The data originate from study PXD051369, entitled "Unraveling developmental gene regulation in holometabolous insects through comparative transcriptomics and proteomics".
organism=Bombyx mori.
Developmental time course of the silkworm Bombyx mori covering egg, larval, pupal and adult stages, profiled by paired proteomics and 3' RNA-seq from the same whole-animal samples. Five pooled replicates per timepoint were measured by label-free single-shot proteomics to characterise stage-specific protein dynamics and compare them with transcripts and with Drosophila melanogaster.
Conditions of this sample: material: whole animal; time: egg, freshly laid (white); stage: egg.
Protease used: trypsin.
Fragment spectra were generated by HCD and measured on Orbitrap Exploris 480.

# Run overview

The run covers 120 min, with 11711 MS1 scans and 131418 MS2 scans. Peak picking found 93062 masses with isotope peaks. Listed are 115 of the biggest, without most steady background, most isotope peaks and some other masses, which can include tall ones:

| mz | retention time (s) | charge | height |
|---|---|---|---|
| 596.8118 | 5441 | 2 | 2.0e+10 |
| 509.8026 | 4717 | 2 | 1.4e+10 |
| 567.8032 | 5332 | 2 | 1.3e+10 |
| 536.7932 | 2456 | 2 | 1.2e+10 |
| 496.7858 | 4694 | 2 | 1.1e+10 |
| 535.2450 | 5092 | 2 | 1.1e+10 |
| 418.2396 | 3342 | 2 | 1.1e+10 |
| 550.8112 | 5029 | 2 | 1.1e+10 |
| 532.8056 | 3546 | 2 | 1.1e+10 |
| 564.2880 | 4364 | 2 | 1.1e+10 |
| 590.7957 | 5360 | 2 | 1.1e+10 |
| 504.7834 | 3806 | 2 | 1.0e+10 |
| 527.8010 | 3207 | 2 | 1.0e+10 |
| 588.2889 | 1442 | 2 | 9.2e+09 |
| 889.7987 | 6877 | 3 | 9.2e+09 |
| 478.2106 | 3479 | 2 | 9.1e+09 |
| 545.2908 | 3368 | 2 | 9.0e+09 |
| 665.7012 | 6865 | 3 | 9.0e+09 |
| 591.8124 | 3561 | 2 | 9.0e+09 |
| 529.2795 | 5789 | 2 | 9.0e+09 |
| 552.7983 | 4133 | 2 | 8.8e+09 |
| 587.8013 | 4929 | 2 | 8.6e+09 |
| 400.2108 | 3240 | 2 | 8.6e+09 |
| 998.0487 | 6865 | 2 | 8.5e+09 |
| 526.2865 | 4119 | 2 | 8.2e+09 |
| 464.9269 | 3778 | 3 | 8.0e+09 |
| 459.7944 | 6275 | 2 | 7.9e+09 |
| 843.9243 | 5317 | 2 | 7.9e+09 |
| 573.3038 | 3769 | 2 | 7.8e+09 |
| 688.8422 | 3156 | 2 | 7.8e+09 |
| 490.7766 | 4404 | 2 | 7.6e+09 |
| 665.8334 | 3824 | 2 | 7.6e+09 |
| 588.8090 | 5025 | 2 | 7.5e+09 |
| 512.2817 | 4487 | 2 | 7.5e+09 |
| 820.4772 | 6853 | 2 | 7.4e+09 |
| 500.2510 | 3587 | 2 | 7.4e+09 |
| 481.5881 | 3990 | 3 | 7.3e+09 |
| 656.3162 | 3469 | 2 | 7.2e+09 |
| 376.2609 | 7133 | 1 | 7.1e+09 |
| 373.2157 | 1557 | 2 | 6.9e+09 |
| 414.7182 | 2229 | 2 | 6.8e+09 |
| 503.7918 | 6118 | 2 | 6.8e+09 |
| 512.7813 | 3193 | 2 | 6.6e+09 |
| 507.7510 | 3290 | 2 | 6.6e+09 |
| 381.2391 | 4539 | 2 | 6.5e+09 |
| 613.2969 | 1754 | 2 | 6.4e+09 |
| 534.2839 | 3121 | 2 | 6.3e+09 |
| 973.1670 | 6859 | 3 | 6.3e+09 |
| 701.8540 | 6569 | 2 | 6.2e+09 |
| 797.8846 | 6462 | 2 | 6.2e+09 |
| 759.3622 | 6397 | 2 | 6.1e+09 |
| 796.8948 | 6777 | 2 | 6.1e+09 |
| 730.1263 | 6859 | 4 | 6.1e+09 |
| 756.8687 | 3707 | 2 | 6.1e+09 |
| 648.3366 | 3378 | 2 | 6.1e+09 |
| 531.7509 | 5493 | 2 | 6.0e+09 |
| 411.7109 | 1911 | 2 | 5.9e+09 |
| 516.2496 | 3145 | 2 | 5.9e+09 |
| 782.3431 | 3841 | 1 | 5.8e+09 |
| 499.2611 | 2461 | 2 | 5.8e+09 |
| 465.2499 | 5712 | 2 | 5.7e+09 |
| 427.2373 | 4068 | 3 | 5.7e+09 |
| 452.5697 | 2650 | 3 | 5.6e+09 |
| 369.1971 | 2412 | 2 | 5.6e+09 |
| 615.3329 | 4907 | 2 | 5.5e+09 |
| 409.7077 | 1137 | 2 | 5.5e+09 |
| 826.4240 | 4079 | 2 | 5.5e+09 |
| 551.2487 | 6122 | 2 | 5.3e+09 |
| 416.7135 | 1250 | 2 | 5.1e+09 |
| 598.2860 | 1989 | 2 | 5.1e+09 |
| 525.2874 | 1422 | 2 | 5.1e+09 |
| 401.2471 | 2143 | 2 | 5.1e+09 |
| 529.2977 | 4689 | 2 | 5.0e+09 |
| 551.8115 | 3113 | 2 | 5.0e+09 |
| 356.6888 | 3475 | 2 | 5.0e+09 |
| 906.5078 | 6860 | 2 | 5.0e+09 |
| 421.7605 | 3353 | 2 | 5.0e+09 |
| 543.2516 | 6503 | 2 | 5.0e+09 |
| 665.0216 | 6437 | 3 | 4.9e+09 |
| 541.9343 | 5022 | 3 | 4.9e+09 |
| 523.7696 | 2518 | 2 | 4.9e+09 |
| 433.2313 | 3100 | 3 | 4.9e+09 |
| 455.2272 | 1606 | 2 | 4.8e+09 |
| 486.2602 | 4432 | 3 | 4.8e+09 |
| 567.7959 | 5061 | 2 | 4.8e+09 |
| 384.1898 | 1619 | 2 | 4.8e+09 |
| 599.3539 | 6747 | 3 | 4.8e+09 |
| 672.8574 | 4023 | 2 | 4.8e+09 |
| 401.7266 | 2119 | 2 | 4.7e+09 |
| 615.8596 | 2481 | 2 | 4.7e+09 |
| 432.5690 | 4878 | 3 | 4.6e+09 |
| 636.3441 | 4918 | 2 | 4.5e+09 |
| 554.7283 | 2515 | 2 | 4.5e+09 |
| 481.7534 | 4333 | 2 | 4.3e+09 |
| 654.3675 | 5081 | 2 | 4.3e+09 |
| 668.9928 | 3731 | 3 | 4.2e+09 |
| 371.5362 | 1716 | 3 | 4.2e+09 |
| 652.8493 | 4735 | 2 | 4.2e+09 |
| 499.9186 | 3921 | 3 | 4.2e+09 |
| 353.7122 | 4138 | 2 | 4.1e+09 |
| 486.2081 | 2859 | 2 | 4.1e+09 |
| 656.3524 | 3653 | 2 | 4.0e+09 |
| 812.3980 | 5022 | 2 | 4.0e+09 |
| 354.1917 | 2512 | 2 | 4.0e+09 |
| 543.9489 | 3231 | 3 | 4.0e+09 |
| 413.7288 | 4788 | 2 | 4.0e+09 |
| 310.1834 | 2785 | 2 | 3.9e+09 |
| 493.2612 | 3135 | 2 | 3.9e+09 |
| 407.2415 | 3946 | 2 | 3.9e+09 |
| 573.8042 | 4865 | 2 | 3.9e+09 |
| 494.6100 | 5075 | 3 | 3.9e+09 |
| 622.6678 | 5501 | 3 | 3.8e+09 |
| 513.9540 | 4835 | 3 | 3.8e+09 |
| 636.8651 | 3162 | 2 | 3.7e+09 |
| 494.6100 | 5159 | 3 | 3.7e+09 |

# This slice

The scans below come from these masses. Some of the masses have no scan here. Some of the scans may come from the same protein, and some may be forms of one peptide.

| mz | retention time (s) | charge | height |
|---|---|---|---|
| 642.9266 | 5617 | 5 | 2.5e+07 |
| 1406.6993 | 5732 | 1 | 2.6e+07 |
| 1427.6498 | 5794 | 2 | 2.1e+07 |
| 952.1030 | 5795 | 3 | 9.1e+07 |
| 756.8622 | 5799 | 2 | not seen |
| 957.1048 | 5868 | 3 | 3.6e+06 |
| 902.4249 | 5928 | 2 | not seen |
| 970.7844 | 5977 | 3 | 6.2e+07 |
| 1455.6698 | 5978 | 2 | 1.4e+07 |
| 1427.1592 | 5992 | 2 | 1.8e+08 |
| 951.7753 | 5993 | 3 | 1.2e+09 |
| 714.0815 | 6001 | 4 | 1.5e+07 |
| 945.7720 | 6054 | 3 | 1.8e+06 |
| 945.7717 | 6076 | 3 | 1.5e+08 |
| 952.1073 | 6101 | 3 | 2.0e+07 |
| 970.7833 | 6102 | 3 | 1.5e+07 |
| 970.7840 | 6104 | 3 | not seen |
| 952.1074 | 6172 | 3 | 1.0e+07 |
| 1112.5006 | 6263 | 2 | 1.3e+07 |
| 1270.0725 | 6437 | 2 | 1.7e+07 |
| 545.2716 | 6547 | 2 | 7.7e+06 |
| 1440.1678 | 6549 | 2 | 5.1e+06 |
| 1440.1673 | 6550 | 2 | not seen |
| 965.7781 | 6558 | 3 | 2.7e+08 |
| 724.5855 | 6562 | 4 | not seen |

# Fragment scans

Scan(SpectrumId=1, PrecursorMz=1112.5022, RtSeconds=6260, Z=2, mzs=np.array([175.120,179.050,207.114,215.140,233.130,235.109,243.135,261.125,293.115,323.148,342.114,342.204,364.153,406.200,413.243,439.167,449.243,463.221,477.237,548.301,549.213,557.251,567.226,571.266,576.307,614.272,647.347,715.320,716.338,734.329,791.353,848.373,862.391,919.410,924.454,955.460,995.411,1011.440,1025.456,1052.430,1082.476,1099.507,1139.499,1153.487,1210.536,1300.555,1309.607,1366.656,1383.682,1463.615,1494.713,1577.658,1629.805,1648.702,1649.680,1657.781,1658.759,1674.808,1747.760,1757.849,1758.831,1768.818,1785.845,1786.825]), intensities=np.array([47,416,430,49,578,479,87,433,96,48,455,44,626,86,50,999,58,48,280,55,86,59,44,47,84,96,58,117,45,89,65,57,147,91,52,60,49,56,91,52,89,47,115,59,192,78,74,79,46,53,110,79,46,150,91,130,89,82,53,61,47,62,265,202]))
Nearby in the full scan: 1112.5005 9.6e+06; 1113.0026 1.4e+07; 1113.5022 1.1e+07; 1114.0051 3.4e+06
First choice: AYELVANYFTGHQYQPYC(+57.02) [99%]
What each peak is:
y1 179.050
a2 207.114
int. EL-CO 215.140
int. PY-CO 233.130
b2 235.109
int. EL 243.135
int. PY 261.125
int. YE 293.115
int. GHQ 323.148
y2 342.114
int. ELV 342.204
b3 364.153
int. YEL 406.200
int. ELVA 413.243
y3 439.167
a4 449.243
b4 477.237
y4-H2O 549.213
int. HQYQ 557.251
y4 567.226
b5 576.307
b6 647.347
b8 924.454
y7 995.411
y8 1052.430
y9 1153.487
y10 1300.555
b12 1366.656
y11 1463.615
b13 1494.713
y12 1577.658
y13 1648.702
b14 1657.781
y14 1747.760
a15 1757.849
b15-NH3 1768.818
b15 1785.845

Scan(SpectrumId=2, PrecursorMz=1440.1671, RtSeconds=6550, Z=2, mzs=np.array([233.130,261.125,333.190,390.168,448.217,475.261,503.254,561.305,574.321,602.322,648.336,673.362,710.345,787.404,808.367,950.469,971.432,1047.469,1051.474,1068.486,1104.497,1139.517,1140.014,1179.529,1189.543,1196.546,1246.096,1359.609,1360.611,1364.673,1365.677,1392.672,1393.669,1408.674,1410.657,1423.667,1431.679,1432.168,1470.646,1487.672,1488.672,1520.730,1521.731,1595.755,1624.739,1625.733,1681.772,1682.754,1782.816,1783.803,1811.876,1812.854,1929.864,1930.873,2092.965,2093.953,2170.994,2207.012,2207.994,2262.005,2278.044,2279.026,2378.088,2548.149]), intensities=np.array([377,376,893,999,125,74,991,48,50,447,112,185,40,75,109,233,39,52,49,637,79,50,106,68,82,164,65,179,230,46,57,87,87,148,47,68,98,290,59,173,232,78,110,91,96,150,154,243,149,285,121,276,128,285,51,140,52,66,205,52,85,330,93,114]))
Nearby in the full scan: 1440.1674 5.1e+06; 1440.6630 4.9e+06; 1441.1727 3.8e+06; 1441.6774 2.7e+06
First choice: (+26.02)-AYELVANYFTGHQYQPYC(+57.02)SIDGTR [90%]
What each peak is:
a2 233.130
b2 261.125
y3 333.190
b3 390.168
y4 448.217
a4 475.261
b4 503.254
y5 561.305
b5 602.322
y6 648.336
b6 673.362
b7 787.404
y7 808.367
b8 950.469
y8 971.432
y9 1068.486
y19²⁺ 1139.517
y19²⁺ M+1 1140.014
y10-NH3 1179.529
y10 1196.546
y11 1359.609
y11 M+1 1360.611
a12 1364.673
a12 M+1 1365.677
b12 1392.672
b12 M+1 1393.669
y12-NH3 1470.646
y12 1487.672
y12 M+1 1488.672
b13 1520.730
b13 M+1 1521.731
y13 1624.739
y13 M+1 1625.733
y16 1929.864
y16 M+1 1930.873

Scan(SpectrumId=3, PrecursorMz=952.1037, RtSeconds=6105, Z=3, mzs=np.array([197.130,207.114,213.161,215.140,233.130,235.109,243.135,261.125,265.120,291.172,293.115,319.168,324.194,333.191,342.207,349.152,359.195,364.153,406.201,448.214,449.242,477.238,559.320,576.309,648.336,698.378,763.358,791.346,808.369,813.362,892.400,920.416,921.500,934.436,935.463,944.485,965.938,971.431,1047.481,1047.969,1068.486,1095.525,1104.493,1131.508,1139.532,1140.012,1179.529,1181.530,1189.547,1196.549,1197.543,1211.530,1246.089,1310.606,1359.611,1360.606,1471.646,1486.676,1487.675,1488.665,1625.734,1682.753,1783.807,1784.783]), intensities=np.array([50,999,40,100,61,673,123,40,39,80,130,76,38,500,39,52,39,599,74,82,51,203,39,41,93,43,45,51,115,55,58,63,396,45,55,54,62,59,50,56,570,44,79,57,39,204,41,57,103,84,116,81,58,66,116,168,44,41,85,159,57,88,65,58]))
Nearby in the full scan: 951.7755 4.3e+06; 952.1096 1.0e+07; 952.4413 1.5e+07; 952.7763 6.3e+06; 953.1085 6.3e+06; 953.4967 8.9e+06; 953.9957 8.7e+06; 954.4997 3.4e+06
Relative to scan 2, the neutral mass is about 25.03 Da lighter. Recurring here: that scan's y3, y4, y6, y7, y8, y9, y10 and y11.
First choice: AYELVANYFTGHQ(+0.98)YQPYC(+57.02)SIDGTR [50%]; else AYELVANYFTGHQYQ(+0.98)PYC(+57.02)SIDGTR [45%]
The peaks do not settle the modification site.
What each peak is, assuming the first:
a2 207.114
int. LV 213.161
int. EL-CO 215.140
int. PY-CO 233.130
b2 235.109
int. EL 243.135
int. PY 261.125
int. YE-CO 265.120
int. YE 293.115
int. ELV-H2O 324.194
y3 333.191
int. ELV 342.207
int. ANY 349.152
b3 364.153
int. YEL 406.201
y4 448.214
a4 449.242
b4 477.238
b5 576.309
y6 648.336
y7-NH3 791.346
y7 808.369
y13²⁺ 813.362
y15²⁺ 892.400
y16²⁺ 965.938
y8 971.431
y17²⁺ 1047.481
y9 1068.486
y18²⁺ 1104.493
y19-NH3²⁺ 1131.508
y19²⁺ 1140.012
y10-NH3 1179.529
y20²⁺ 1189.547
y10 1196.549
y10 M+1 1197.543
y21²⁺ 1246.089
y22²⁺ 1310.606
y11 1359.611
y11 M+1 1360.606
y12-NH3 1471.646
y12 1488.665
y13 1625.734
y14 1682.753
y15 1783.807

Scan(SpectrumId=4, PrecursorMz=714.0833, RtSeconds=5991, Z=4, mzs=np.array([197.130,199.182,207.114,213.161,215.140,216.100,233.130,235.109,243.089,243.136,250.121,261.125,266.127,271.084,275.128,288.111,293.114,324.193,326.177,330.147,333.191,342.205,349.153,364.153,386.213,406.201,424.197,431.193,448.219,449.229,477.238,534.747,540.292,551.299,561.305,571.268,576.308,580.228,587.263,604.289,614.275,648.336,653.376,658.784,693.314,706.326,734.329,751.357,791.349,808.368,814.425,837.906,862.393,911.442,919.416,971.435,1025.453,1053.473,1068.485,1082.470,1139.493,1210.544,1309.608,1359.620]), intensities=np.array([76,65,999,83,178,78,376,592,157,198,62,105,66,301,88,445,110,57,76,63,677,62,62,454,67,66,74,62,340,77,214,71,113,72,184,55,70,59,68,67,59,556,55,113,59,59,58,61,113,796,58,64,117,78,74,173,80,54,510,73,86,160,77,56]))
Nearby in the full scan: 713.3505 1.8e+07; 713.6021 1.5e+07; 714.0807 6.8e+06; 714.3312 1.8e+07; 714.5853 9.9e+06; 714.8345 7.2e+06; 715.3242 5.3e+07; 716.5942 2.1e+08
Relative to scan 2, this peptide measures about 26.02 Da lighter. Shared peaks include scan 2's y3, y4, y5, y6, y7, y8, y9 and y11. Shifted by that mass: that scan's b2 to 235.109, b3 to 364.153, b4 to 477.238, b5 to 576.308.
First choice: AYELVANYFTGHQYQPYC(+57.02)SIDGTR [99%]
What each peak is:
a2 207.114
int. LV 213.161
int. EL-CO 215.140
y4-NH3²⁺ 216.100
int. PY-CO 233.130
b2 235.109
int. EL 243.136
int. PY 261.125
int. HQ 266.127
int. YE 293.114
int. ELV-H2O 324.193
y3 333.191
int. ELV 342.205
int. ANY 349.153
b3 364.153
int. YEL 406.201
int. TGHQ 424.197
y4-NH3 431.193
y4 448.219
b4 477.238
y9²⁺ 534.747
y5 561.305
b5 576.308
y6 648.336
y7-NH3 791.349
y7 808.368
y8 971.435
y9 1068.485
y11 1359.620

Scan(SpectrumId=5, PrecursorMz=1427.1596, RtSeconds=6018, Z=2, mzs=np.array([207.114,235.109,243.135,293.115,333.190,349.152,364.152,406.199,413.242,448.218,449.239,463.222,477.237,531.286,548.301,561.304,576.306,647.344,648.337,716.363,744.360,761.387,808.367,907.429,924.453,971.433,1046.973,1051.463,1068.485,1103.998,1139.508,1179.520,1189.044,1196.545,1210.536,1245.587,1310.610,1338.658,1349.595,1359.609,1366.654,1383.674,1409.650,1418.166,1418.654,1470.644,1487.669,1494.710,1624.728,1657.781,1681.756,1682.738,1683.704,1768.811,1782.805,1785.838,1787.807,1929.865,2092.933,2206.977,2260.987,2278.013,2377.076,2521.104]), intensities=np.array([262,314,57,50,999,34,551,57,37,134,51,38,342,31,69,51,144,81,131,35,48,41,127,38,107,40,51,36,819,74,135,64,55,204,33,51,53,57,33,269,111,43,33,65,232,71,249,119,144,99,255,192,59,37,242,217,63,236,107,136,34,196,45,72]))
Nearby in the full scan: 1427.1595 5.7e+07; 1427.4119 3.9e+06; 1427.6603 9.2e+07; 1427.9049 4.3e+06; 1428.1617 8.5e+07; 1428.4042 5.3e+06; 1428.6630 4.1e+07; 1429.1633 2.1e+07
Same neutral mass as scan 4, in a different charge state and at about the same time. The peaks in common include that scan's y3, y4, y5, y6, y7, y8, y9 and y11.
First choice: AYELVANYFTGHQYQPYC(+57.02)SIDGTR [99%]
What each peak is:
a2 207.114
b2 235.109
int. EL 243.135
int. YE 293.115
y3 333.190
int. ANY 349.152
b3 364.152
int. YEL 406.199
int. ELVA 413.242
y4 448.218
a4 449.239
b4 477.237
y5 561.304
b5 576.306
b6 647.344
y6 648.337
b7-NH3 744.360
b7 761.387
y7 808.367
b8-NH3 907.429
b8 924.453
y8 971.433
y17²⁺ 1046.973
y9-NH3 1051.463
y9 1068.485
y18²⁺ 1103.998
y19²⁺ 1139.508
y10-NH3 1179.520
y20²⁺ 1189.044
y10 1196.545
y21²⁺ 1245.587
a12 1338.658
y11 1359.609
b12 1366.654
prec-H2O²⁺ 1418.166
prec-NH3²⁺ 1418.654
y12-NH3 1470.644
y12 1487.669
b13 1494.710
y13 1624.728
b14 1657.781
y14 1681.756
b15-NH3 1768.811
y15 1782.805
b15 1785.838
y16 1929.865
y17 2092.933
y18 2206.977
y19-NH3 2260.987
y19 2278.013
y20 2377.076

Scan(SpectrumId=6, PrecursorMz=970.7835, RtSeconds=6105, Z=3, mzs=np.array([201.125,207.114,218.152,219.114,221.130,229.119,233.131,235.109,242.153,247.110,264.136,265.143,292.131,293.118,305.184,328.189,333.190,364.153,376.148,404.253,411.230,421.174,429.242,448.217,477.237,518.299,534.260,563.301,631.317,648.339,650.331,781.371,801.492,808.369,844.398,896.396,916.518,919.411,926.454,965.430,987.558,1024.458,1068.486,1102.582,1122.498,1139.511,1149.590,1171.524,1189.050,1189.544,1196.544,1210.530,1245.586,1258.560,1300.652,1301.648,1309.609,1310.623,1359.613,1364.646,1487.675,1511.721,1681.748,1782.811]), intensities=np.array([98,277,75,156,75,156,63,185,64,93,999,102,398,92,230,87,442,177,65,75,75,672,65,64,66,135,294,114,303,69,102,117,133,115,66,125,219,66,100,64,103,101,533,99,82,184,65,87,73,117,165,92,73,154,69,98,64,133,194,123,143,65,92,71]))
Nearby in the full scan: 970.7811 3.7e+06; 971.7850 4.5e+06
Relative to scan 5, this peptide measures about 57.02 Da heavier. The peaks in common include that scan's y10, y11, y12, y14, y15, y19²⁺, y20²⁺ and y21²⁺. Shifted by that mass: scan 5's b2 to 292.131, b3 to 421.174, b4 to 534.260.
First choice: (+57.02)-AYELVANYFTGHQYQPYC(+57.02)SIDGTR [65%]; else AYE(+57.02)LVANYFTGHQYQPYC(+57.02)SIDGTR [5%]
The peaks do not settle the modification site.
What each peak is, assuming the first:
int. SI 201.125
int. ID 229.119
a2 264.136
b2 292.131
y3 333.190
b3 421.174
y4 448.217
b4 534.260
y6 648.339
y7 808.369
y16²⁺ 965.430
y9 1068.486
y19²⁺ 1139.511
y20²⁺ 1189.050
y20²⁺ M+1 1189.544
y10 1196.544
y21²⁺ 1245.586
y11 1359.613
y12 1487.675
y14 1681.748
y15 1782.811

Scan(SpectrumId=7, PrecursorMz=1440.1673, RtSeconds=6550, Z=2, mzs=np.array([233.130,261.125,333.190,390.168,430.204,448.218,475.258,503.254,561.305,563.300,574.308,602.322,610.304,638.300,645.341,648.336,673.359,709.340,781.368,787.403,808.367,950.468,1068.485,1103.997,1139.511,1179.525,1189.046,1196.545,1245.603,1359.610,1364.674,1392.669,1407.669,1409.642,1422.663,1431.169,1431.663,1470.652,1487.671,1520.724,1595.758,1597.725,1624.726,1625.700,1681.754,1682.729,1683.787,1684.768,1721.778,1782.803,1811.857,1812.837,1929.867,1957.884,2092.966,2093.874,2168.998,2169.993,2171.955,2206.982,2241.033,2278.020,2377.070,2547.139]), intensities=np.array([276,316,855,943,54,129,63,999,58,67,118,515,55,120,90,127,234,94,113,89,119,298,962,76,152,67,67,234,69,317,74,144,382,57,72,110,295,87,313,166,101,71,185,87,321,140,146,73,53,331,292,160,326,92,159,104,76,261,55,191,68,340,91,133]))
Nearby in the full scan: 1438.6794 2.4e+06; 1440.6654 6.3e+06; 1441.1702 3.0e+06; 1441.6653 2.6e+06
The same precursor as scan 2 and at about the same time. The peaks in common include scan 2's y7, y9, y10, y11, y12, y13, y16 and y19²⁺.
First choice: (+26.02)-AYELVANYFTGHQYQPYC(+57.02)SIDGTR [90%]
What each peak is:
a2 233.130
b2 261.125
y3 333.190
b3 390.168
y4-H2O 430.204
y4 448.218
a4 475.258
b4 503.254
y5 561.305
b5 602.322
y6 648.336
b6 673.359
b7 787.403
y7 808.367
b8 950.468
y9 1068.485
y18²⁺ 1103.997
y19²⁺ 1139.511
y10-NH3 1179.525
y20²⁺ 1189.046
y10 1196.545
y11 1359.610
a12 1364.674
b12 1392.669
prec-H2O²⁺ 1431.169
prec-NH3²⁺ 1431.663
y12-NH3 1470.652
y12 1487.671
b13 1520.724
y13 1624.726
y14 1681.754
b14 1683.787
y15 1782.803
b15 1811.857
y16 1929.867
y18 2206.982
y19 2278.020
y20 2377.070
b21 2547.139

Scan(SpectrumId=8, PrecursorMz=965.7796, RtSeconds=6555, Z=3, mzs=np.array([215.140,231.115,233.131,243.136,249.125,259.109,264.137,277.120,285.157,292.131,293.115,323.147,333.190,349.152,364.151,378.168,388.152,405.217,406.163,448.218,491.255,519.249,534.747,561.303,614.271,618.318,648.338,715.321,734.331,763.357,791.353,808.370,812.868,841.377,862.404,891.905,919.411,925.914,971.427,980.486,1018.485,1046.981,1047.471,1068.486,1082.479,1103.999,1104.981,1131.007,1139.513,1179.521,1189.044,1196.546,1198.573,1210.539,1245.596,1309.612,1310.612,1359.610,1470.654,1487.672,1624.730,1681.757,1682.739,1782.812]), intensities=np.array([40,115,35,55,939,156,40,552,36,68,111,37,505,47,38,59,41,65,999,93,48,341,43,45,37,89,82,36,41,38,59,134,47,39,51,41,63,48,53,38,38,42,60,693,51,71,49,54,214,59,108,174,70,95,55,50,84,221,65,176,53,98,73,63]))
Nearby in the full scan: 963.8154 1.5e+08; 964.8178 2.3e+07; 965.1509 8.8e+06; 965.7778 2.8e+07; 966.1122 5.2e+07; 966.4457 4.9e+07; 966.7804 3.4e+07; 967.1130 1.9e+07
Against scan 5, the neutral mass is about 42.01 Da heavier. Shared peaks include that scan's y13, y14, y15, y17²⁺, y18²⁺, y19²⁺, y20²⁺ and y21²⁺. Moved by the same mass: scan 5's b2 to 277.120, b3 to 406.163, b4 to 519.249, b5 to 618.318.
First choice: (+42.01)-AYELVANYFTGHQYQPYC(+57.02)SIDGTR [75%]
What each peak is:
int. EL-CO 215.140
int. EL 243.136
a2 249.125
b2-H2O 259.109
int. QY-CO 264.137
b2 277.120
int. VAN 285.157
int. QY 292.131
int. YE 293.115
int. GHQ 323.147
y3 333.190
int. ANY 349.152
a3 378.168
b3-H2O 388.152
b3 406.163
y4 448.218
a4 491.255
b4 519.249
y9²⁺ 534.747
y5 561.303
b5 618.318
y6 648.338
y7 808.370
y13²⁺ 812.868
y14²⁺ 841.377
y15²⁺ 891.905
y8 971.427
y17²⁺ 1046.981
y9 1068.486
y18²⁺ 1103.999
y19-NH3²⁺ 1131.007
y19²⁺ 1139.513
y10-NH3 1179.521
y20²⁺ 1189.044
y10 1196.546
y21²⁺ 1245.596
y11 1359.610
y12-NH3 1470.654
y12 1487.672
y13 1624.730
y14 1681.757
y15 1782.812

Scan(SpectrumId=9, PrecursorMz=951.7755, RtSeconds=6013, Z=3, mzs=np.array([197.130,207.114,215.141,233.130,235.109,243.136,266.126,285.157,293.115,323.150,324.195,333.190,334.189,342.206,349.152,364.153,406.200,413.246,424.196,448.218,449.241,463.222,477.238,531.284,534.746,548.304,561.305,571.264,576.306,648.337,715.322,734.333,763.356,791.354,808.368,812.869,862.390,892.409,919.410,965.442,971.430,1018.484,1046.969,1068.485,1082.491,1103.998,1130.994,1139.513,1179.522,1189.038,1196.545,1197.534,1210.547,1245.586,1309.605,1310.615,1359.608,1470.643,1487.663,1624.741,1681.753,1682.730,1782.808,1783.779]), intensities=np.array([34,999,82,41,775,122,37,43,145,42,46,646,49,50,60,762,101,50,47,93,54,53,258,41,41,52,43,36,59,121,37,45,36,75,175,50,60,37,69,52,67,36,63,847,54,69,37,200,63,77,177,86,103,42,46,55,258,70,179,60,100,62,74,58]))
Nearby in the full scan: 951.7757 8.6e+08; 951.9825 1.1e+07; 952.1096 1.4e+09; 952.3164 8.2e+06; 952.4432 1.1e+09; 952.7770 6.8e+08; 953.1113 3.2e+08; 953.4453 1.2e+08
Same neutral mass as scan 5, at another charge and at about the same time. Recurring here: that scan's y13, y14, y15, y17²⁺, y18²⁺, y19²⁺, y20²⁺ and y21²⁺.
First choice: AYELVANYFTGHQYQPYC(+57.02)SIDGTR [99%]
What each peak is:
a2 207.114
int. EL-CO 215.141
b2 235.109
int. EL 243.136
int. HQ 266.126
int. VAN 285.157
int. YE 293.115
int. GHQ 323.150
int. ELV-H2O 324.195
y3 333.190
int. ELV 342.206
int. ANY 349.152
b3 364.153
int. YEL 406.200
int. ELVA 413.246
int. TGHQ 424.196
y4 448.218
a4 449.241
b4 477.238
y9²⁺ 534.746
y5 561.305
b5 576.306
y6 648.337
y7 808.368
y13²⁺ 812.869
y16²⁺ 965.442
y8 971.430
y17²⁺ 1046.969
y9 1068.485
y18²⁺ 1103.998
y19-NH3²⁺ 1130.994
y19²⁺ 1139.513
y10-NH3 1179.522
y20²⁺ 1189.038
y10 1196.545
y21²⁺ 1245.586
y11 1359.608
y12-NH3 1470.643
y12 1487.663
y13 1624.741
y14 1681.753
y15 1782.808

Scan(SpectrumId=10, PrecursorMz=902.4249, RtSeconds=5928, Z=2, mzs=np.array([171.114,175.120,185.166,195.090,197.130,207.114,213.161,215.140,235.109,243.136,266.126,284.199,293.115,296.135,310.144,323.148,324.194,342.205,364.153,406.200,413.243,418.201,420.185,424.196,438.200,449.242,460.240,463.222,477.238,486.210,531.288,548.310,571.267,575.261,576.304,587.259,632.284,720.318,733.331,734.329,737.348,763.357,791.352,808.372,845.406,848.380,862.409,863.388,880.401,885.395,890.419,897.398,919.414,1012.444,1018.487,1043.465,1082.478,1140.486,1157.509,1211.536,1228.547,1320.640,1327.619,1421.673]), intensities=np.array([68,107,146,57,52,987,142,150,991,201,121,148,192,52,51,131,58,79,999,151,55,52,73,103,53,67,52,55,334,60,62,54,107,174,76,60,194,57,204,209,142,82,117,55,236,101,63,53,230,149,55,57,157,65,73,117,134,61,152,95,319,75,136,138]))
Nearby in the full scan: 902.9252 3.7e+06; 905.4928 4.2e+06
Against scan 1, this peptide measures about 420.15 Da lighter. The peaks in common include that scan's b2, b3, b4 and b5. Shifted by that mass: scan 1's y7 to 575.261 (y4 here), y8 to 632.284 (y5 here), y9 to 733.331 (y6 here), y10 to 880.401 (y7 here), y11 to 1043.465 (y8 here).
First choice: AYELVANYFTGHQYQ [99%]
What each peak is:
int. VA 171.114
int. LV-CO 185.166
int. GH 195.090
a2 207.114
int. LV 213.161
int. EL-CO 215.140
b2 235.109
int. EL 243.136
int. HQ 266.126
int. LVA 284.199
y2-NH3 293.115
int. TGH 296.135
y2 310.144
int. GHQ 323.148
int. ELV-H2O 324.194
int. ELV 342.205
b3 364.153
int. YEL 406.200
int. ELVA 413.243
int. TGHQ 424.196
y3 438.200
a4 449.242
b4 477.238
int. GHQY 486.210
a5 548.310
y4 575.261
b5 576.304
y5 632.284
y6 733.331
y7 880.401
y8 1043.465
y9-NH3 1140.486
y9 1157.509
y10 1228.547
y11 1327.619

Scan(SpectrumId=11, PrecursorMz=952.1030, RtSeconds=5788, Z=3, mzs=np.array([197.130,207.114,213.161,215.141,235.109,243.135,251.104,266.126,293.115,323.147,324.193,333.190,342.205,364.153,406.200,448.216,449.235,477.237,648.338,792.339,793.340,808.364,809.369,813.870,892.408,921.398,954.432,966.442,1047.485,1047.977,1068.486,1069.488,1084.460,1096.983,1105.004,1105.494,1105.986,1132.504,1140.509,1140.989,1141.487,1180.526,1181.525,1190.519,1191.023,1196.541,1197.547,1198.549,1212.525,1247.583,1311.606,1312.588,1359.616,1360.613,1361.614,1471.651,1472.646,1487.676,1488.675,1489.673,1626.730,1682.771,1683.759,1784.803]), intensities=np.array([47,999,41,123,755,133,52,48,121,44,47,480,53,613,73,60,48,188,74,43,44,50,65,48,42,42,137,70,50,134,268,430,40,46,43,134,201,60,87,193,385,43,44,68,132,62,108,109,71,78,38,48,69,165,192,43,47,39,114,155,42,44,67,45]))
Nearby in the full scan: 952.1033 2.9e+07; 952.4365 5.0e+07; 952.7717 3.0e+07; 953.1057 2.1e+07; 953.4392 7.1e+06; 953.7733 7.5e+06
First choice: AYELVANYFTGHQ(+0.98)YQPYC(+57.02)SIDGTR [45%]; else AYELVAN(+0.98)YFTGHQYQPYC(+57.02)SIDGTR [25%]; else AYELVANYFTGHQYQ(+0.98)PYC(+57.02)SIDGTR [15%]
The peaks do not settle the modification site.
What each peak is, assuming the first:
a2 207.114
int. LV 213.161
int. EL-CO 215.141
b2 235.109
int. EL 243.135
int. YE 293.115
int. ELV-H2O 324.193
y3 333.190
int. ELV 342.205
b3 364.153
int. YEL 406.200
y4 448.216
b4 477.237
y6 648.338
y7 808.364
y9 1068.486
y20-H2O²⁺ 1180.526
y10 1196.541
y11 1359.616

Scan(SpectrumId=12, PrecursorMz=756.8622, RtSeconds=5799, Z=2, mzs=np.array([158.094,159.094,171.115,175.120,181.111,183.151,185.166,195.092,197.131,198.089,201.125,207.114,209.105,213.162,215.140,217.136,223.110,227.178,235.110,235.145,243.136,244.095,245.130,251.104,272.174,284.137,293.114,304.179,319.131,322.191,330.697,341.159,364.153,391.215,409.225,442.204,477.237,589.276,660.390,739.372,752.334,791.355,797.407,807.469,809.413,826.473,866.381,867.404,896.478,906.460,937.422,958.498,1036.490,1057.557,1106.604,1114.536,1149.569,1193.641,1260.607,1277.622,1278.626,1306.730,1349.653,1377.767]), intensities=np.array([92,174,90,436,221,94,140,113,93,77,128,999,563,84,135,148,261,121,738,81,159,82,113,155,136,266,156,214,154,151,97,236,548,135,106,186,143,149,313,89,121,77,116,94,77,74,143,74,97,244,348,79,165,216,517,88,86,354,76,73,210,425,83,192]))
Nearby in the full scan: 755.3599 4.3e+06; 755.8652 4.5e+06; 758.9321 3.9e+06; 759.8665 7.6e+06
Compared with scan 10, the neutral mass is about 291.13 Da lighter. Recurring here: that scan's b2, b3 and b4. Shifted by that mass: scan 10's y4 to 284.137 (y2 here), y5 to 341.159 (y3 here), y6 to 442.204 (y4 here), y7 to 589.276 (y5 here), y8 to 752.334 (y6 here).
First choice: AYELVANYFTGHQ [99%]
What each peak is:
a2 207.114
b2 235.110
y2 284.137
y3 341.159
b3 364.153
y4 442.204
b4 477.237
y5 589.276
y6 752.334
y7 866.381
y8 937.422
y9 1036.490
y10 1149.569
y11-H2O 1260.607
y11 1278.626

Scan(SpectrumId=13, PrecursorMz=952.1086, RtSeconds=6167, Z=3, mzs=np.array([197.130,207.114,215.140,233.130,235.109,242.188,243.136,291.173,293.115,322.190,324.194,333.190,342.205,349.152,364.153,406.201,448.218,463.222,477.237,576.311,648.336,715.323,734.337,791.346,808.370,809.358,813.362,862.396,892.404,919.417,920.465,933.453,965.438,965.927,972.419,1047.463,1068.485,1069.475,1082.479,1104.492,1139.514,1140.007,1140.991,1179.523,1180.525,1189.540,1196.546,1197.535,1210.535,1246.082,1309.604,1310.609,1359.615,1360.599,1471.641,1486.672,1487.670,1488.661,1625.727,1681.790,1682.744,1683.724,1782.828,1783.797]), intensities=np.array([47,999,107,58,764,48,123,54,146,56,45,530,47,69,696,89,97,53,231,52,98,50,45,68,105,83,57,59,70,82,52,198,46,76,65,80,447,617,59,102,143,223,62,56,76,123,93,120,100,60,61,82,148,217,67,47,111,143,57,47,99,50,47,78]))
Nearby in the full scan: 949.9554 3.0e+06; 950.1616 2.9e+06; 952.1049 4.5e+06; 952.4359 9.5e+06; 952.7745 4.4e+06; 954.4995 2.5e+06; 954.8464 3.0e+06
Compared with scan 9, the neutral mass is about 1.00 Da heavier. Recurring here: that scan's b3, b4, b5, y3, y4, y6, y7 and y9. Shifted by that mass, divided by the ion's charge: scan 9's y10 to 1197.535, y11 to 1360.599, y12 to 1488.661, y13 to 1625.727, y13²⁺ to 813.362.
First choice: AYELVANYFTGHQYQ(+0.98)PYC(+57.02)SIDGTR [50%]; else AYELVANYFTGHQ(+0.98)YQPYC(+57.02)SIDGTR [10%]
The peaks do not settle the modification site.
What each peak is, assuming the first:
a2 207.114
int. EL-CO 215.140
b2 235.109
int. EL 243.136
int. YE 293.115
int. ELV-H2O 324.194
y3 333.190
int. ELV 342.205
int. ANY 349.152
b3 364.153
int. YEL 406.201
y4 448.218
b4 477.237
b5 576.311
y6 648.336
y7-NH3 791.346
y7 808.370
y13²⁺ 813.362
y15²⁺ 892.404
b16-H2O²⁺ 933.453
y16²⁺ 965.927
y17²⁺ 1047.463
y9 1068.485
y18²⁺ 1104.492
y19²⁺ 1140.007
y10-H2O 1179.523
y20-H2O²⁺ 1180.525
y20²⁺ 1189.540
y10 1197.535
y21²⁺ 1246.082
y22²⁺ 1310.609
y11 1360.599
y12-NH3 1471.641
y12 1488.661
y13 1625.727
y14 1682.744
y15 1783.797

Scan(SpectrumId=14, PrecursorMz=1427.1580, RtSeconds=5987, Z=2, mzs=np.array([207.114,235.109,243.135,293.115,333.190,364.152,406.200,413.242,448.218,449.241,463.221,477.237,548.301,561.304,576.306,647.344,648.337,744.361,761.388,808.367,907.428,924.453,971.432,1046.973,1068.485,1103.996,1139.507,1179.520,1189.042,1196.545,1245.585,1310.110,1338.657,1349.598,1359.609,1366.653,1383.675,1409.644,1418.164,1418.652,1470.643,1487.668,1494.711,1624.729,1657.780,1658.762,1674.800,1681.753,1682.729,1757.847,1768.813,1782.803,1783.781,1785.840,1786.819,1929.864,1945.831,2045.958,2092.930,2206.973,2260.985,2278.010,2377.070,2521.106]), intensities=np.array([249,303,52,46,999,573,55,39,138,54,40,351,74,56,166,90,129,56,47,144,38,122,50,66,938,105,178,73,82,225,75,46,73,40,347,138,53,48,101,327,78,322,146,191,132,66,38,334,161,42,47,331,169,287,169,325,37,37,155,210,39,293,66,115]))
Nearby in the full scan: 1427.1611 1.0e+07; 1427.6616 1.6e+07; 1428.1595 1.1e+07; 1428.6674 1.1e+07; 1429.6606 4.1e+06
The same neutral mass as scan 4, at another charge and at about the same time. The peaks in common include that scan's y3, y4, y5, y6, y7, y8, y9 and y11.
First choice: AYELVANYFTGHQYQPYC(+57.02)SIDGTR [99%]
What each peak is:
a2 207.114
b2 235.109
int. EL 243.135
int. YE 293.115
y3 333.190
b3 364.152
int. YEL 406.200
int. ELVA 413.242
y4 448.218
a4 449.241
b4 477.237
y5 561.304
b5 576.306
b6 647.344
y6 648.337
b7-NH3 744.361
b7 761.388
y7 808.367
b8-NH3 907.428
b8 924.453
y8 971.432
y17²⁺ 1046.973
y9 1068.485
y18²⁺ 1103.996
y19²⁺ 1139.507
y10-NH3 1179.520
y20²⁺ 1189.042
y10 1196.545
y21²⁺ 1245.585
y22²⁺ 1310.110
a12 1338.657
y11 1359.609
b12 1366.653
prec-H2O²⁺ 1418.164
prec-NH3²⁺ 1418.652
y12-NH3 1470.643
y12 1487.668
b13 1494.711
y13 1624.729
b14 1657.780
y14 1681.753
a15 1757.847
b15-NH3 1768.813
y15 1782.803
b15 1785.840
y16 1929.864
b17 2045.958
y17 2092.930
y18 2206.973
y19-NH3 2260.985
y19 2278.010
y20 2377.070

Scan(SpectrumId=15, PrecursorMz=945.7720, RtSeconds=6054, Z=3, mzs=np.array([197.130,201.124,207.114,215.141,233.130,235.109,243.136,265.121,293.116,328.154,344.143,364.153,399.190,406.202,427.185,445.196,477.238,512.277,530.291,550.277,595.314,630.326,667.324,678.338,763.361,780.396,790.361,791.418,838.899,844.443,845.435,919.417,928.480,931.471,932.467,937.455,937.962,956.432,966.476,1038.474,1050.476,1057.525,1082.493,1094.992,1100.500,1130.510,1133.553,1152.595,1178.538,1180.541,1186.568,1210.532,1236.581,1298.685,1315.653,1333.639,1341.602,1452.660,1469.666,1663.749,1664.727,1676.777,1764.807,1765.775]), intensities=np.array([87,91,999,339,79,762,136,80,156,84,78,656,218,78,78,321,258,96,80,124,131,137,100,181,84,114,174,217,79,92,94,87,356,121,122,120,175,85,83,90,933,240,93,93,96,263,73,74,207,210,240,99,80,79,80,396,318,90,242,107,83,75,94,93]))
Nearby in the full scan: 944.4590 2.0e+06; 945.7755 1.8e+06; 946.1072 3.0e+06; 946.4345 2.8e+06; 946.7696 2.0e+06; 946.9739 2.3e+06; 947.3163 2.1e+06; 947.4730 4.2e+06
First choice: AYELVANYFTGHQYQPYC(+57.02)SID(-18.01)GTR [35%]; else AYELVANYFTGHQYQPYC(+57.02)SIDGT(-18.01)R [30%]; else AYELVANYFTGHQYQPYC(+57.02)S(-18.01)IDGTR [20%]
The peaks do not settle the modification site.
What each peak is, assuming the first:
int. SI 201.124
a2 207.114
int. EL-CO 215.141
b2 235.109
int. EL 243.136
int. YE-CO 265.121
int. YE 293.116
b3 364.153
int. YEL 406.202
b4 477.238
y6 630.326
y7 790.361
y16²⁺ 956.432
y9 1050.476
y18²⁺ 1094.992
y19²⁺ 1130.510
y10 1178.538
y21²⁺ 1236.581
y11 1341.602
y12 1469.666
y14 1663.749
y15 1764.807

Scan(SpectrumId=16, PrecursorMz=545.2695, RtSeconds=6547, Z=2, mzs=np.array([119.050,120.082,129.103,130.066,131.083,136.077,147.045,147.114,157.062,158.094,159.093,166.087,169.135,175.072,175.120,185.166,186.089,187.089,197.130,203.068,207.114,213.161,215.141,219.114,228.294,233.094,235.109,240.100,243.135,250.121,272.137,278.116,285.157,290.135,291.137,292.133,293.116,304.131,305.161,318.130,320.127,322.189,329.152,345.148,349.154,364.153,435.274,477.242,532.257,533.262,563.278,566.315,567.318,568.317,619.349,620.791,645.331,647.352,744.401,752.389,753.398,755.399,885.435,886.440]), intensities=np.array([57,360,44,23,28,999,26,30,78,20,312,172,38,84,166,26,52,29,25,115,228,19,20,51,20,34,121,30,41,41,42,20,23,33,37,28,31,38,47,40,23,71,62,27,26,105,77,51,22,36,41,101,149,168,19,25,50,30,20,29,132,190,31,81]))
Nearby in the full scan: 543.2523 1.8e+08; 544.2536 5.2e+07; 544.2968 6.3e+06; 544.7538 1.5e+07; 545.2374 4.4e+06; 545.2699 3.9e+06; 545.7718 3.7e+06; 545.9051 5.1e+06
Relative to scan 12, this peptide measures about 423.19 Da lighter. Shared peaks include scan 12's b2, b3 and b4. Moved by the same mass: that scan's y5 to 166.087 (y1 here), y6 to 329.152 (y2 here).
First choice: AYELVANYF [75%]
What each peak is:
F immonium 120.082
Y immonium 136.077
int. AN-CO 158.094
y1 166.087
int. LV-CO 185.166
int. AN 186.089
a2 207.114
int. LV 213.161
int. EL-CO 215.141
b2 235.109
int. EL 243.135
int. NY-CO 250.121
int. NY 278.116
int. VAN 285.157
int. YE 293.116
y2 329.152
int. ANY 349.154
b3 364.153
b4 477.242

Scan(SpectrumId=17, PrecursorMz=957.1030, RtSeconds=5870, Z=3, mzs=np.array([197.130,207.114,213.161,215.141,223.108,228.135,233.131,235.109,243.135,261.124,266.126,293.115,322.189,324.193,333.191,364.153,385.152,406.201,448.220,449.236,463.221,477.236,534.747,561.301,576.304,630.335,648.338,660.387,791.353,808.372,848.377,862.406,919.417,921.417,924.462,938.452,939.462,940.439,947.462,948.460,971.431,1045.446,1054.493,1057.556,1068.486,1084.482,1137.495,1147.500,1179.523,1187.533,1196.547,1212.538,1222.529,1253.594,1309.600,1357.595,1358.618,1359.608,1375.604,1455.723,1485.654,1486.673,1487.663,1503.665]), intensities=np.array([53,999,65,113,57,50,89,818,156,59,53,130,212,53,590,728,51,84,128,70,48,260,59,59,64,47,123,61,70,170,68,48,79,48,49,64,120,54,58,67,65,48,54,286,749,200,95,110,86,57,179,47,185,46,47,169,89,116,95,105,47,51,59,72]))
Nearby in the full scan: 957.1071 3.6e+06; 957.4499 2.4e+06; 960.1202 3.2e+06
Relative to scan 9, the neutral mass is about 15.98 Da heavier. The peaks in common include that scan's y6, y7, y8, y9, y9²⁺, y10, y11 and y12. Moved by the same mass, divided by the ion's charge: scan 9's y19²⁺ to 1147.500, y21²⁺ to 1253.594.
First choice: AYELVANYFTGH(+15.99)QYQPYC(+57.02)SIDGTR [55%]
What each peak is:
a2 207.114
int. LV 213.161
int. EL-CO 215.141
int. PY-CO 233.131
b2 235.109
int. EL 243.135
int. PY 261.124
int. YE 293.115
y3 333.191
b3 364.153
int. YEL 406.201
y4 448.220
b4 477.236
y9²⁺ 534.747
y5 561.301
b5 576.304
y6-H2O 630.335
y6 648.338
y7-NH3 791.353
y7 808.372
b8 924.462
y8 971.431
b9-NH3 1054.493
y9 1068.486
y19²⁺ 1147.500
y10-NH3 1179.523
y10 1196.547
y21²⁺ 1253.594
y22-NH3²⁺ 1309.600
y11 1359.608
y12 1487.663

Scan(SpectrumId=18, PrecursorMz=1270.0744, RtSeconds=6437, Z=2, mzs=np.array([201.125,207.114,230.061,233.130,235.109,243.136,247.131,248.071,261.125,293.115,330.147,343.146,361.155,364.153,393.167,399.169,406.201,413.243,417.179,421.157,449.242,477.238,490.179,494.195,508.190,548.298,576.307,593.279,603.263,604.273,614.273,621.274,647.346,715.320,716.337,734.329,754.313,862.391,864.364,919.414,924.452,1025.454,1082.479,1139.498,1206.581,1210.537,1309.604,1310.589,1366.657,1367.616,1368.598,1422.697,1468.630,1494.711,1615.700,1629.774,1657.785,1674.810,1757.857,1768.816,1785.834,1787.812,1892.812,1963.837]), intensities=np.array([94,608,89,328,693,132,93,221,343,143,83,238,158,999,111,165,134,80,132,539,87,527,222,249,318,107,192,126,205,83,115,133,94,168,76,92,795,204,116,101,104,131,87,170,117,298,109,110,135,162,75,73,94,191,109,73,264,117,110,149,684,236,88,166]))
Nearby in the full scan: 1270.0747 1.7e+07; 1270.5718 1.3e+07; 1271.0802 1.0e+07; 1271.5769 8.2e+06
Compared with scan 14, the neutral mass is about 314.17 Da lighter. Recurring here: that scan's b4, b5, b6, b8, b12, b13, b14 and b15. Shifted by that mass: scan 14's y5 to 247.131 (y2 here), y7 to 494.195 (y4 here), y9 to 754.313 (y6 here), y15 to 1468.630 (y12 here), y16 to 1615.700 (y13 here).
First choice: AYELVANYFTGHQYQPYC(+57.02)SID [99%]
What each peak is:
int. SI 201.125
a2 207.114
int. C(+57.02)S-H2O 230.061
int. PY-CO 233.130
b2 235.109
int. EL 243.136
y2 247.131
int. C(+57.02)S 248.071
int. PY 261.125
int. YE 293.115
int. C(+57.02)SI-H2O 343.146
int. C(+57.02)SI 361.155
b3 364.153
int. YEL 406.201
int. ELVA 413.243
int. PYC(+57.02) 421.157
a4 449.242
b4 477.238
y4 494.195
int. PYC(+57.02)S 508.190
b5 576.307
int. PYC(+57.02)SI 621.274
b6 647.346
y6 754.313
y7-H2O 864.364
b8 924.452
b12 1366.657
y12 1468.630
b13 1494.711
y13 1615.700
a14 1629.774
b14 1657.785
b15-NH3 1768.816
b15 1785.834
y15 1892.812
y16 1963.837

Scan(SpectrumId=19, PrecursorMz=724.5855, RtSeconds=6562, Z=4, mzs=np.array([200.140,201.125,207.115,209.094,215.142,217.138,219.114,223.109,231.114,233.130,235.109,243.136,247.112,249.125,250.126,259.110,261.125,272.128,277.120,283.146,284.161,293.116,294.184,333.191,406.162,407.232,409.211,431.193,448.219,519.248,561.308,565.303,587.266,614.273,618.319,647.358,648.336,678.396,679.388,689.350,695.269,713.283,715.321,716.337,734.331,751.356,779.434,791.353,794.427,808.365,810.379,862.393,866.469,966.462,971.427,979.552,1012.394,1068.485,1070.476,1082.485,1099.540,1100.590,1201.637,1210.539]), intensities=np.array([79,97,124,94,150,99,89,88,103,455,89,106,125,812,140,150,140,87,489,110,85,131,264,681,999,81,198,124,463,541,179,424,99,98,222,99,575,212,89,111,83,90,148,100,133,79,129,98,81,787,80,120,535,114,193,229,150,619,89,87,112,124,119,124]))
Relative to scan 9, the neutral mass is about 42.01 Da heavier. The peaks in common include scan 9's y3, y4, y5, y6, y7, y8 and y9. Shifted by that mass: scan 9's b2 to 277.120, b3 to 406.162, b4 to 519.248, b5 to 618.319.
First choice: (+42.01)-AYELVANYFTGHQYQPYC(+57.02)SIDGTR [85%]
What each peak is:
int. SI 201.125
int. EL-CO 215.142
int. PY-CO 233.130
int. EL 243.136
a2 249.125
b2-H2O 259.110
int. PY 261.125
b2 277.120
int. YE 293.116
y3 333.191
b3 406.162
y4-NH3 431.193
y4 448.219
b4 519.248
y5 561.308
b5 618.319
y6 648.336
b6 689.350
y7-NH3 791.353
y7 808.365
b8 966.462
y8 971.427
y9 1068.485

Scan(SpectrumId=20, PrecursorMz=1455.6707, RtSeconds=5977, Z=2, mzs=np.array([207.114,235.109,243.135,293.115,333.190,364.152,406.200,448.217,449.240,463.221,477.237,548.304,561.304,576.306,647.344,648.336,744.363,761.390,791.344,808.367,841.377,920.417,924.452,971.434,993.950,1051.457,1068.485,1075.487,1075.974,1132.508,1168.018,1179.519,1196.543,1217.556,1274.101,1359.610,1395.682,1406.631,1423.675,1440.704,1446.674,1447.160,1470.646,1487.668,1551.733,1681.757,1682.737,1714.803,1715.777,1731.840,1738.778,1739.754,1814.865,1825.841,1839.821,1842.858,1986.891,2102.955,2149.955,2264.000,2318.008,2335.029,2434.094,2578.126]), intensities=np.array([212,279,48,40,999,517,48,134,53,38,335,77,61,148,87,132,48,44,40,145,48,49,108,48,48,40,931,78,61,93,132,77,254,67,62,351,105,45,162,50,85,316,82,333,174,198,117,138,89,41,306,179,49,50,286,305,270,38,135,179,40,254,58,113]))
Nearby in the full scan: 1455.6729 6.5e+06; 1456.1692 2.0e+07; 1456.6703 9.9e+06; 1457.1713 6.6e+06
Relative to scan 9, this peptide measures about 57.02 Da heavier. Recurring here: that scan's y5, y6, y7, y8, y9, y10, y11 and y12. Moved by the same mass, divided by the ion's charge: scan 9's y13 to 1681.757, y13²⁺ to 841.377, y14 to 1738.778, y15 to 1839.821, y16²⁺ to 993.950.
First choice: AYELVANYFTGH(+57.02)QYQPYC(+57.02)SIDGTR [90%]
What each peak is:
a2 207.114
b2 235.109
int. EL 243.135
int. YE 293.115
y3 333.190
b3 364.152
int. YEL 406.200
y4 448.217
a4 449.240
b4 477.237
y5 561.304
b5 576.306
b6 647.344
y6 648.336
b7-NH3 744.363
b7 761.390
y7-NH3 791.344
y7 808.367
y13²⁺ 841.377
y15²⁺ 920.417
b8 924.452
y8 971.434
y16²⁺ 993.950
y9-NH3 1051.457
y9 1068.485
y17²⁺ 1075.487
y18²⁺ 1132.508
y19²⁺ 1168.018
y10-NH3 1179.519
y10 1196.543
y20²⁺ 1217.556
y21²⁺ 1274.101
y11 1359.610
a12 1395.682
b12 1423.675
prec-H2O²⁺ 1446.674
prec-NH3²⁺ 1447.160
y12-NH3 1470.646
y12 1487.668
b13 1551.733
y13 1681.757
b14 1714.803
y14 1738.778
a15 1814.865
b15-NH3 1825.841
y15 1839.821
b15 1842.858
y16 1986.891
b17 2102.955
y17 2149.955
y18 2264.000
y19-NH3 2318.008
y19 2335.029
y20 2434.094
b21 2578.126

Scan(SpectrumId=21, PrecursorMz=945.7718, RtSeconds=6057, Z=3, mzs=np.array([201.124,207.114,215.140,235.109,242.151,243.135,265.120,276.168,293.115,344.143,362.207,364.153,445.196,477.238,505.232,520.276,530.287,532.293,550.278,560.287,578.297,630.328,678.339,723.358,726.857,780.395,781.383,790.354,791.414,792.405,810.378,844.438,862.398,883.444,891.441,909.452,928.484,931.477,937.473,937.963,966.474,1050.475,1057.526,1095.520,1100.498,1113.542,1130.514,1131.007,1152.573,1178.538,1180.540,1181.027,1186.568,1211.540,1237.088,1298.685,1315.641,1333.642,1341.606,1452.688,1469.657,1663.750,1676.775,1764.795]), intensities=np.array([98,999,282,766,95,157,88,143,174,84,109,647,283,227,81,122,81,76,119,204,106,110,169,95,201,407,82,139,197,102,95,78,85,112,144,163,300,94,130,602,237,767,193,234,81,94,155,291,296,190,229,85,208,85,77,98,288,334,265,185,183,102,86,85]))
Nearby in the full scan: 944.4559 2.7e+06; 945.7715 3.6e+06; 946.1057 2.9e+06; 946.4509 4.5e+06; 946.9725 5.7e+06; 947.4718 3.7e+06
First choice: AYELVANYFTGHQYQPYC(+57.02)SID(-18.01)GTR [45%]; else AYELVANYFTGHQYQPYC(+57.02)S(-18.01)IDGTR [25%]; else AYELVANYFTGHQYQPYC(+57.02)SIDGT(-18.01)R [15%]
The peaks do not settle the modification site.
What each peak is, assuming the first:
a2 207.114
b2 235.109
y2 276.168
b3 364.153
b4 477.238
y6 630.328
y7 790.354
y9 1050.475
y19²⁺ 1130.514
y19²⁺ M+1 1131.007
y10 1178.538
y11 1341.606
y12 1469.657
y14 1663.750
y15 1764.795

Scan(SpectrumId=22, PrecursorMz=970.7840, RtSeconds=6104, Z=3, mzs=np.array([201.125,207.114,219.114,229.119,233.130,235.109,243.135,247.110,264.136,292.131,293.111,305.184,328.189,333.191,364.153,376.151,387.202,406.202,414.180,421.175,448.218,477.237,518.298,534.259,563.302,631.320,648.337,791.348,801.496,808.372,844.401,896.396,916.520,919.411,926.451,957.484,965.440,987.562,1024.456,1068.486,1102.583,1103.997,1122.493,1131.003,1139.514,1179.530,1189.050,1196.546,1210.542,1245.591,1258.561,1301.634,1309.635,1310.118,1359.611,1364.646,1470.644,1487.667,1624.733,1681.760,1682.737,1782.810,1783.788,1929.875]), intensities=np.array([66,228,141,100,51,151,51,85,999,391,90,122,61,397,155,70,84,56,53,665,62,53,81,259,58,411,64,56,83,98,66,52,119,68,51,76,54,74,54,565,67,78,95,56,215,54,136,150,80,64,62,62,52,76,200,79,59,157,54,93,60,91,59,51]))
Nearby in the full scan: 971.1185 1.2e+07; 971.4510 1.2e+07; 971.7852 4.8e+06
Same neutral mass as scan 20, in a different charge state, but 2 min later. A modification may sit on another residue here, which would move the fragments between the two sites. Recurring here: scan 20's y3, y4, y6, y7, y9, y10, y11 and y12.
First choice: (+57.02)-AYELVANYFTGHQYQPYC(+57.02)SIDGTR [60%]; else AYE(+57.02)LVANYFTGHQYQPYC(+57.02)SIDGTR [5%]
The peaks do not settle the modification site.
What each peak is, assuming the first:
int. SI 201.125
int. ID 229.119
int. EL 243.135
a2 264.136
b2 292.131
y3 333.191
int. YEL 406.202
b3 421.175
y4 448.218
b4 534.259
y6 648.337
y7-NH3 791.348
y7 808.372
y16²⁺ 965.440
y9 1068.486
y18²⁺ 1103.997
y19-NH3²⁺ 1131.003
y19²⁺ 1139.514
y10-NH3 1179.530
y20²⁺ 1189.050
y10 1196.546
y21²⁺ 1245.591
y22²⁺ 1310.118
y11 1359.611
y12-NH3 1470.644
y12 1487.667
y13 1624.733
y14 1681.760
y15 1782.810
y16 1929.875

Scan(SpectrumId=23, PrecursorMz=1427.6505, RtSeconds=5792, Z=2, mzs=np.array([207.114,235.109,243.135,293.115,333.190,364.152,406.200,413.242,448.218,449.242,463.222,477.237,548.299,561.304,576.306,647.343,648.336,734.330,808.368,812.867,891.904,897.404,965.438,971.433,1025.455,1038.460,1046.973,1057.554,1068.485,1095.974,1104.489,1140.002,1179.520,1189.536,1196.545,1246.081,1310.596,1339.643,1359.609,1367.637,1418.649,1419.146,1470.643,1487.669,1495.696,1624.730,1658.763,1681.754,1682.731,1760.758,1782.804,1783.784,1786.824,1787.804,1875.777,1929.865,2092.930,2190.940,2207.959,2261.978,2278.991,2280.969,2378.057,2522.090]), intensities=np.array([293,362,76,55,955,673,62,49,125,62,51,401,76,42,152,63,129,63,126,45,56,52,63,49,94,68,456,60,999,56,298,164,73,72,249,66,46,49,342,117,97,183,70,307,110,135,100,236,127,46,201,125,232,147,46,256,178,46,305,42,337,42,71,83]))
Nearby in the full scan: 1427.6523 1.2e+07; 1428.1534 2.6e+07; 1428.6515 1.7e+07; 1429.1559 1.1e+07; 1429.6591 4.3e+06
Relative to scan 9, the neutral mass is about 0.98 Da heavier. Recurring here: scan 9's y11, y12, y13, y13²⁺, y14, y15, y16²⁺ and y17²⁺. Shifted by that mass, divided by the ion's charge: scan 9's y18²⁺ to 1104.489, y19²⁺ to 1140.002, y20²⁺ to 1189.536, y21²⁺ to 1246.081.
First choice: AYELVAN(+0.98)YFTGHQYQPYC(+57.02)SIDGTR [99%]
What each peak is:
a2 207.114
b2 235.109
int. EL 243.135
int. YE 293.115
y3 333.190
b3 364.152
int. YEL 406.200
int. ELVA 413.242
y4 448.218
a4 449.242
b4 477.237
y5 561.304
b5 576.306
b6 647.343
y6 648.336
y7 808.368
y13²⁺ 812.867
y15²⁺ 891.904
y16²⁺ 965.438
y8 971.433
y17-NH3²⁺ 1038.460
y17²⁺ 1046.973
y9 1068.485
y18-NH3²⁺ 1095.974
y18²⁺ 1104.489
y19²⁺ 1140.002
y10-NH3 1179.520
y20²⁺ 1189.536
y10 1196.545
y21²⁺ 1246.081
y22²⁺ 1310.596
a12 1339.643
y11 1359.609
b12 1367.637
prec-H2O²⁺ 1418.649
prec-NH3²⁺ 1419.146
y12-NH3 1470.643
y12 1487.669
b13 1495.696
y13 1624.730
b14 1658.763
y14 1681.754
y15 1782.804
b15 1786.824
y16 1929.865
y17 2092.930
y18-NH3 2190.940
y18 2207.959
y19-NH3 2261.978
y19 2278.991
y20 2378.057

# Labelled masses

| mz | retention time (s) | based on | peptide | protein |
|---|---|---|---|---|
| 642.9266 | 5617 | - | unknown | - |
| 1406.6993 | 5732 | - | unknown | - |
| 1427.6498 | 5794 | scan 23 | AYELVAN(+0.98)YFTGHQYQPYC(+57.02)SIDGTR | VG |
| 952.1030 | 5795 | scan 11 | AYELVANYFTGHQ(+0.98)YQPYC(+57.02)SIDGTR (site uncertain) | VG |
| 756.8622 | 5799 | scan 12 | AYELVANYFTGHQ | VG |
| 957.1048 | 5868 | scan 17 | AYELVANYFTGH(+15.99)QYQPYC(+57.02)SIDGTR (uncertain) | VG, if the peptide is right |
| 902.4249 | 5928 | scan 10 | AYELVANYFTGHQYQ | VG |
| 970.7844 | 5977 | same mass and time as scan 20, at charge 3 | AYELVANYFTGH(+57.02)QYQPYC(+57.02)SIDGTR | VG |
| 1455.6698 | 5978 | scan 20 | AYELVANYFTGH(+57.02)QYQPYC(+57.02)SIDGTR | VG |
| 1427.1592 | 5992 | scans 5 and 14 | AYELVANYFTGHQYQPYC(+57.02)SIDGTR | VG |
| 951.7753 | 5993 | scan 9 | AYELVANYFTGHQYQPYC(+57.02)SIDGTR | VG |
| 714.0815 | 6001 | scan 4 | AYELVANYFTGHQYQPYC(+57.02)SIDGTR | VG |
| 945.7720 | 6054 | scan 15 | AYELVANYFTGHQYQPYC(+57.02)SID(-18.01)GTR (site uncertain) | VG |
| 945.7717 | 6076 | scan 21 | AYELVANYFTGHQYQPYC(+57.02)SID(-18.01)GTR (site uncertain) | VG |
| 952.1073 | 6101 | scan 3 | AYELVANYFTGHQ(+0.98)YQPYC(+57.02)SIDGTR (site uncertain) | VG |
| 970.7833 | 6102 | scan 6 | (+57.02)-AYELVANYFTGHQYQPYC(+57.02)SIDGTR (uncertain) | VG, if the peptide is right |
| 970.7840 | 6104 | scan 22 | (+57.02)-AYELVANYFTGHQYQPYC(+57.02)SIDGTR (uncertain) | VG, if the peptide is right |
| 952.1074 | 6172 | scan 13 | AYELVANYFTGHQYQ(+0.98)PYC(+57.02)SIDGTR (uncertain) | VG, if the peptide is right |
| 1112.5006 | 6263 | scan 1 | AYELVANYFTGHQYQPYC(+57.02) | VG |
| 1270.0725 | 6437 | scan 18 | AYELVANYFTGHQYQPYC(+57.02)SID | VG |
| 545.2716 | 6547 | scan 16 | AYELVANYF (uncertain) | VG, if the peptide is right |
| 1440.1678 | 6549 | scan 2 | (+26.02)-AYELVANYFTGHQYQPYC(+57.02)SIDGTR | VG |
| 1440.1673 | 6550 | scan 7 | (+26.02)-AYELVANYFTGHQYQPYC(+57.02)SIDGTR | VG |
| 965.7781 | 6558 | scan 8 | (+42.01)-AYELVANYFTGHQYQPYC(+57.02)SIDGTR (uncertain) | VG, if the peptide is right |
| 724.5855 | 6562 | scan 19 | (+42.01)-AYELVANYFTGHQYQPYC(+57.02)SIDGTR | VG |

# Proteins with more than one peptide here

- Scans 1, 2, 3, 4, 5, 7, 9, 10, 11, 12, 14, 15, 18, 19, 20, 21 and 23: 5 peptides of Vitellogenin (VG, Q27309). These scans cover residues 1434-1457 of its 1782 residues. Scans 6, 8, 13, 16, 17 and 22 may belong here too.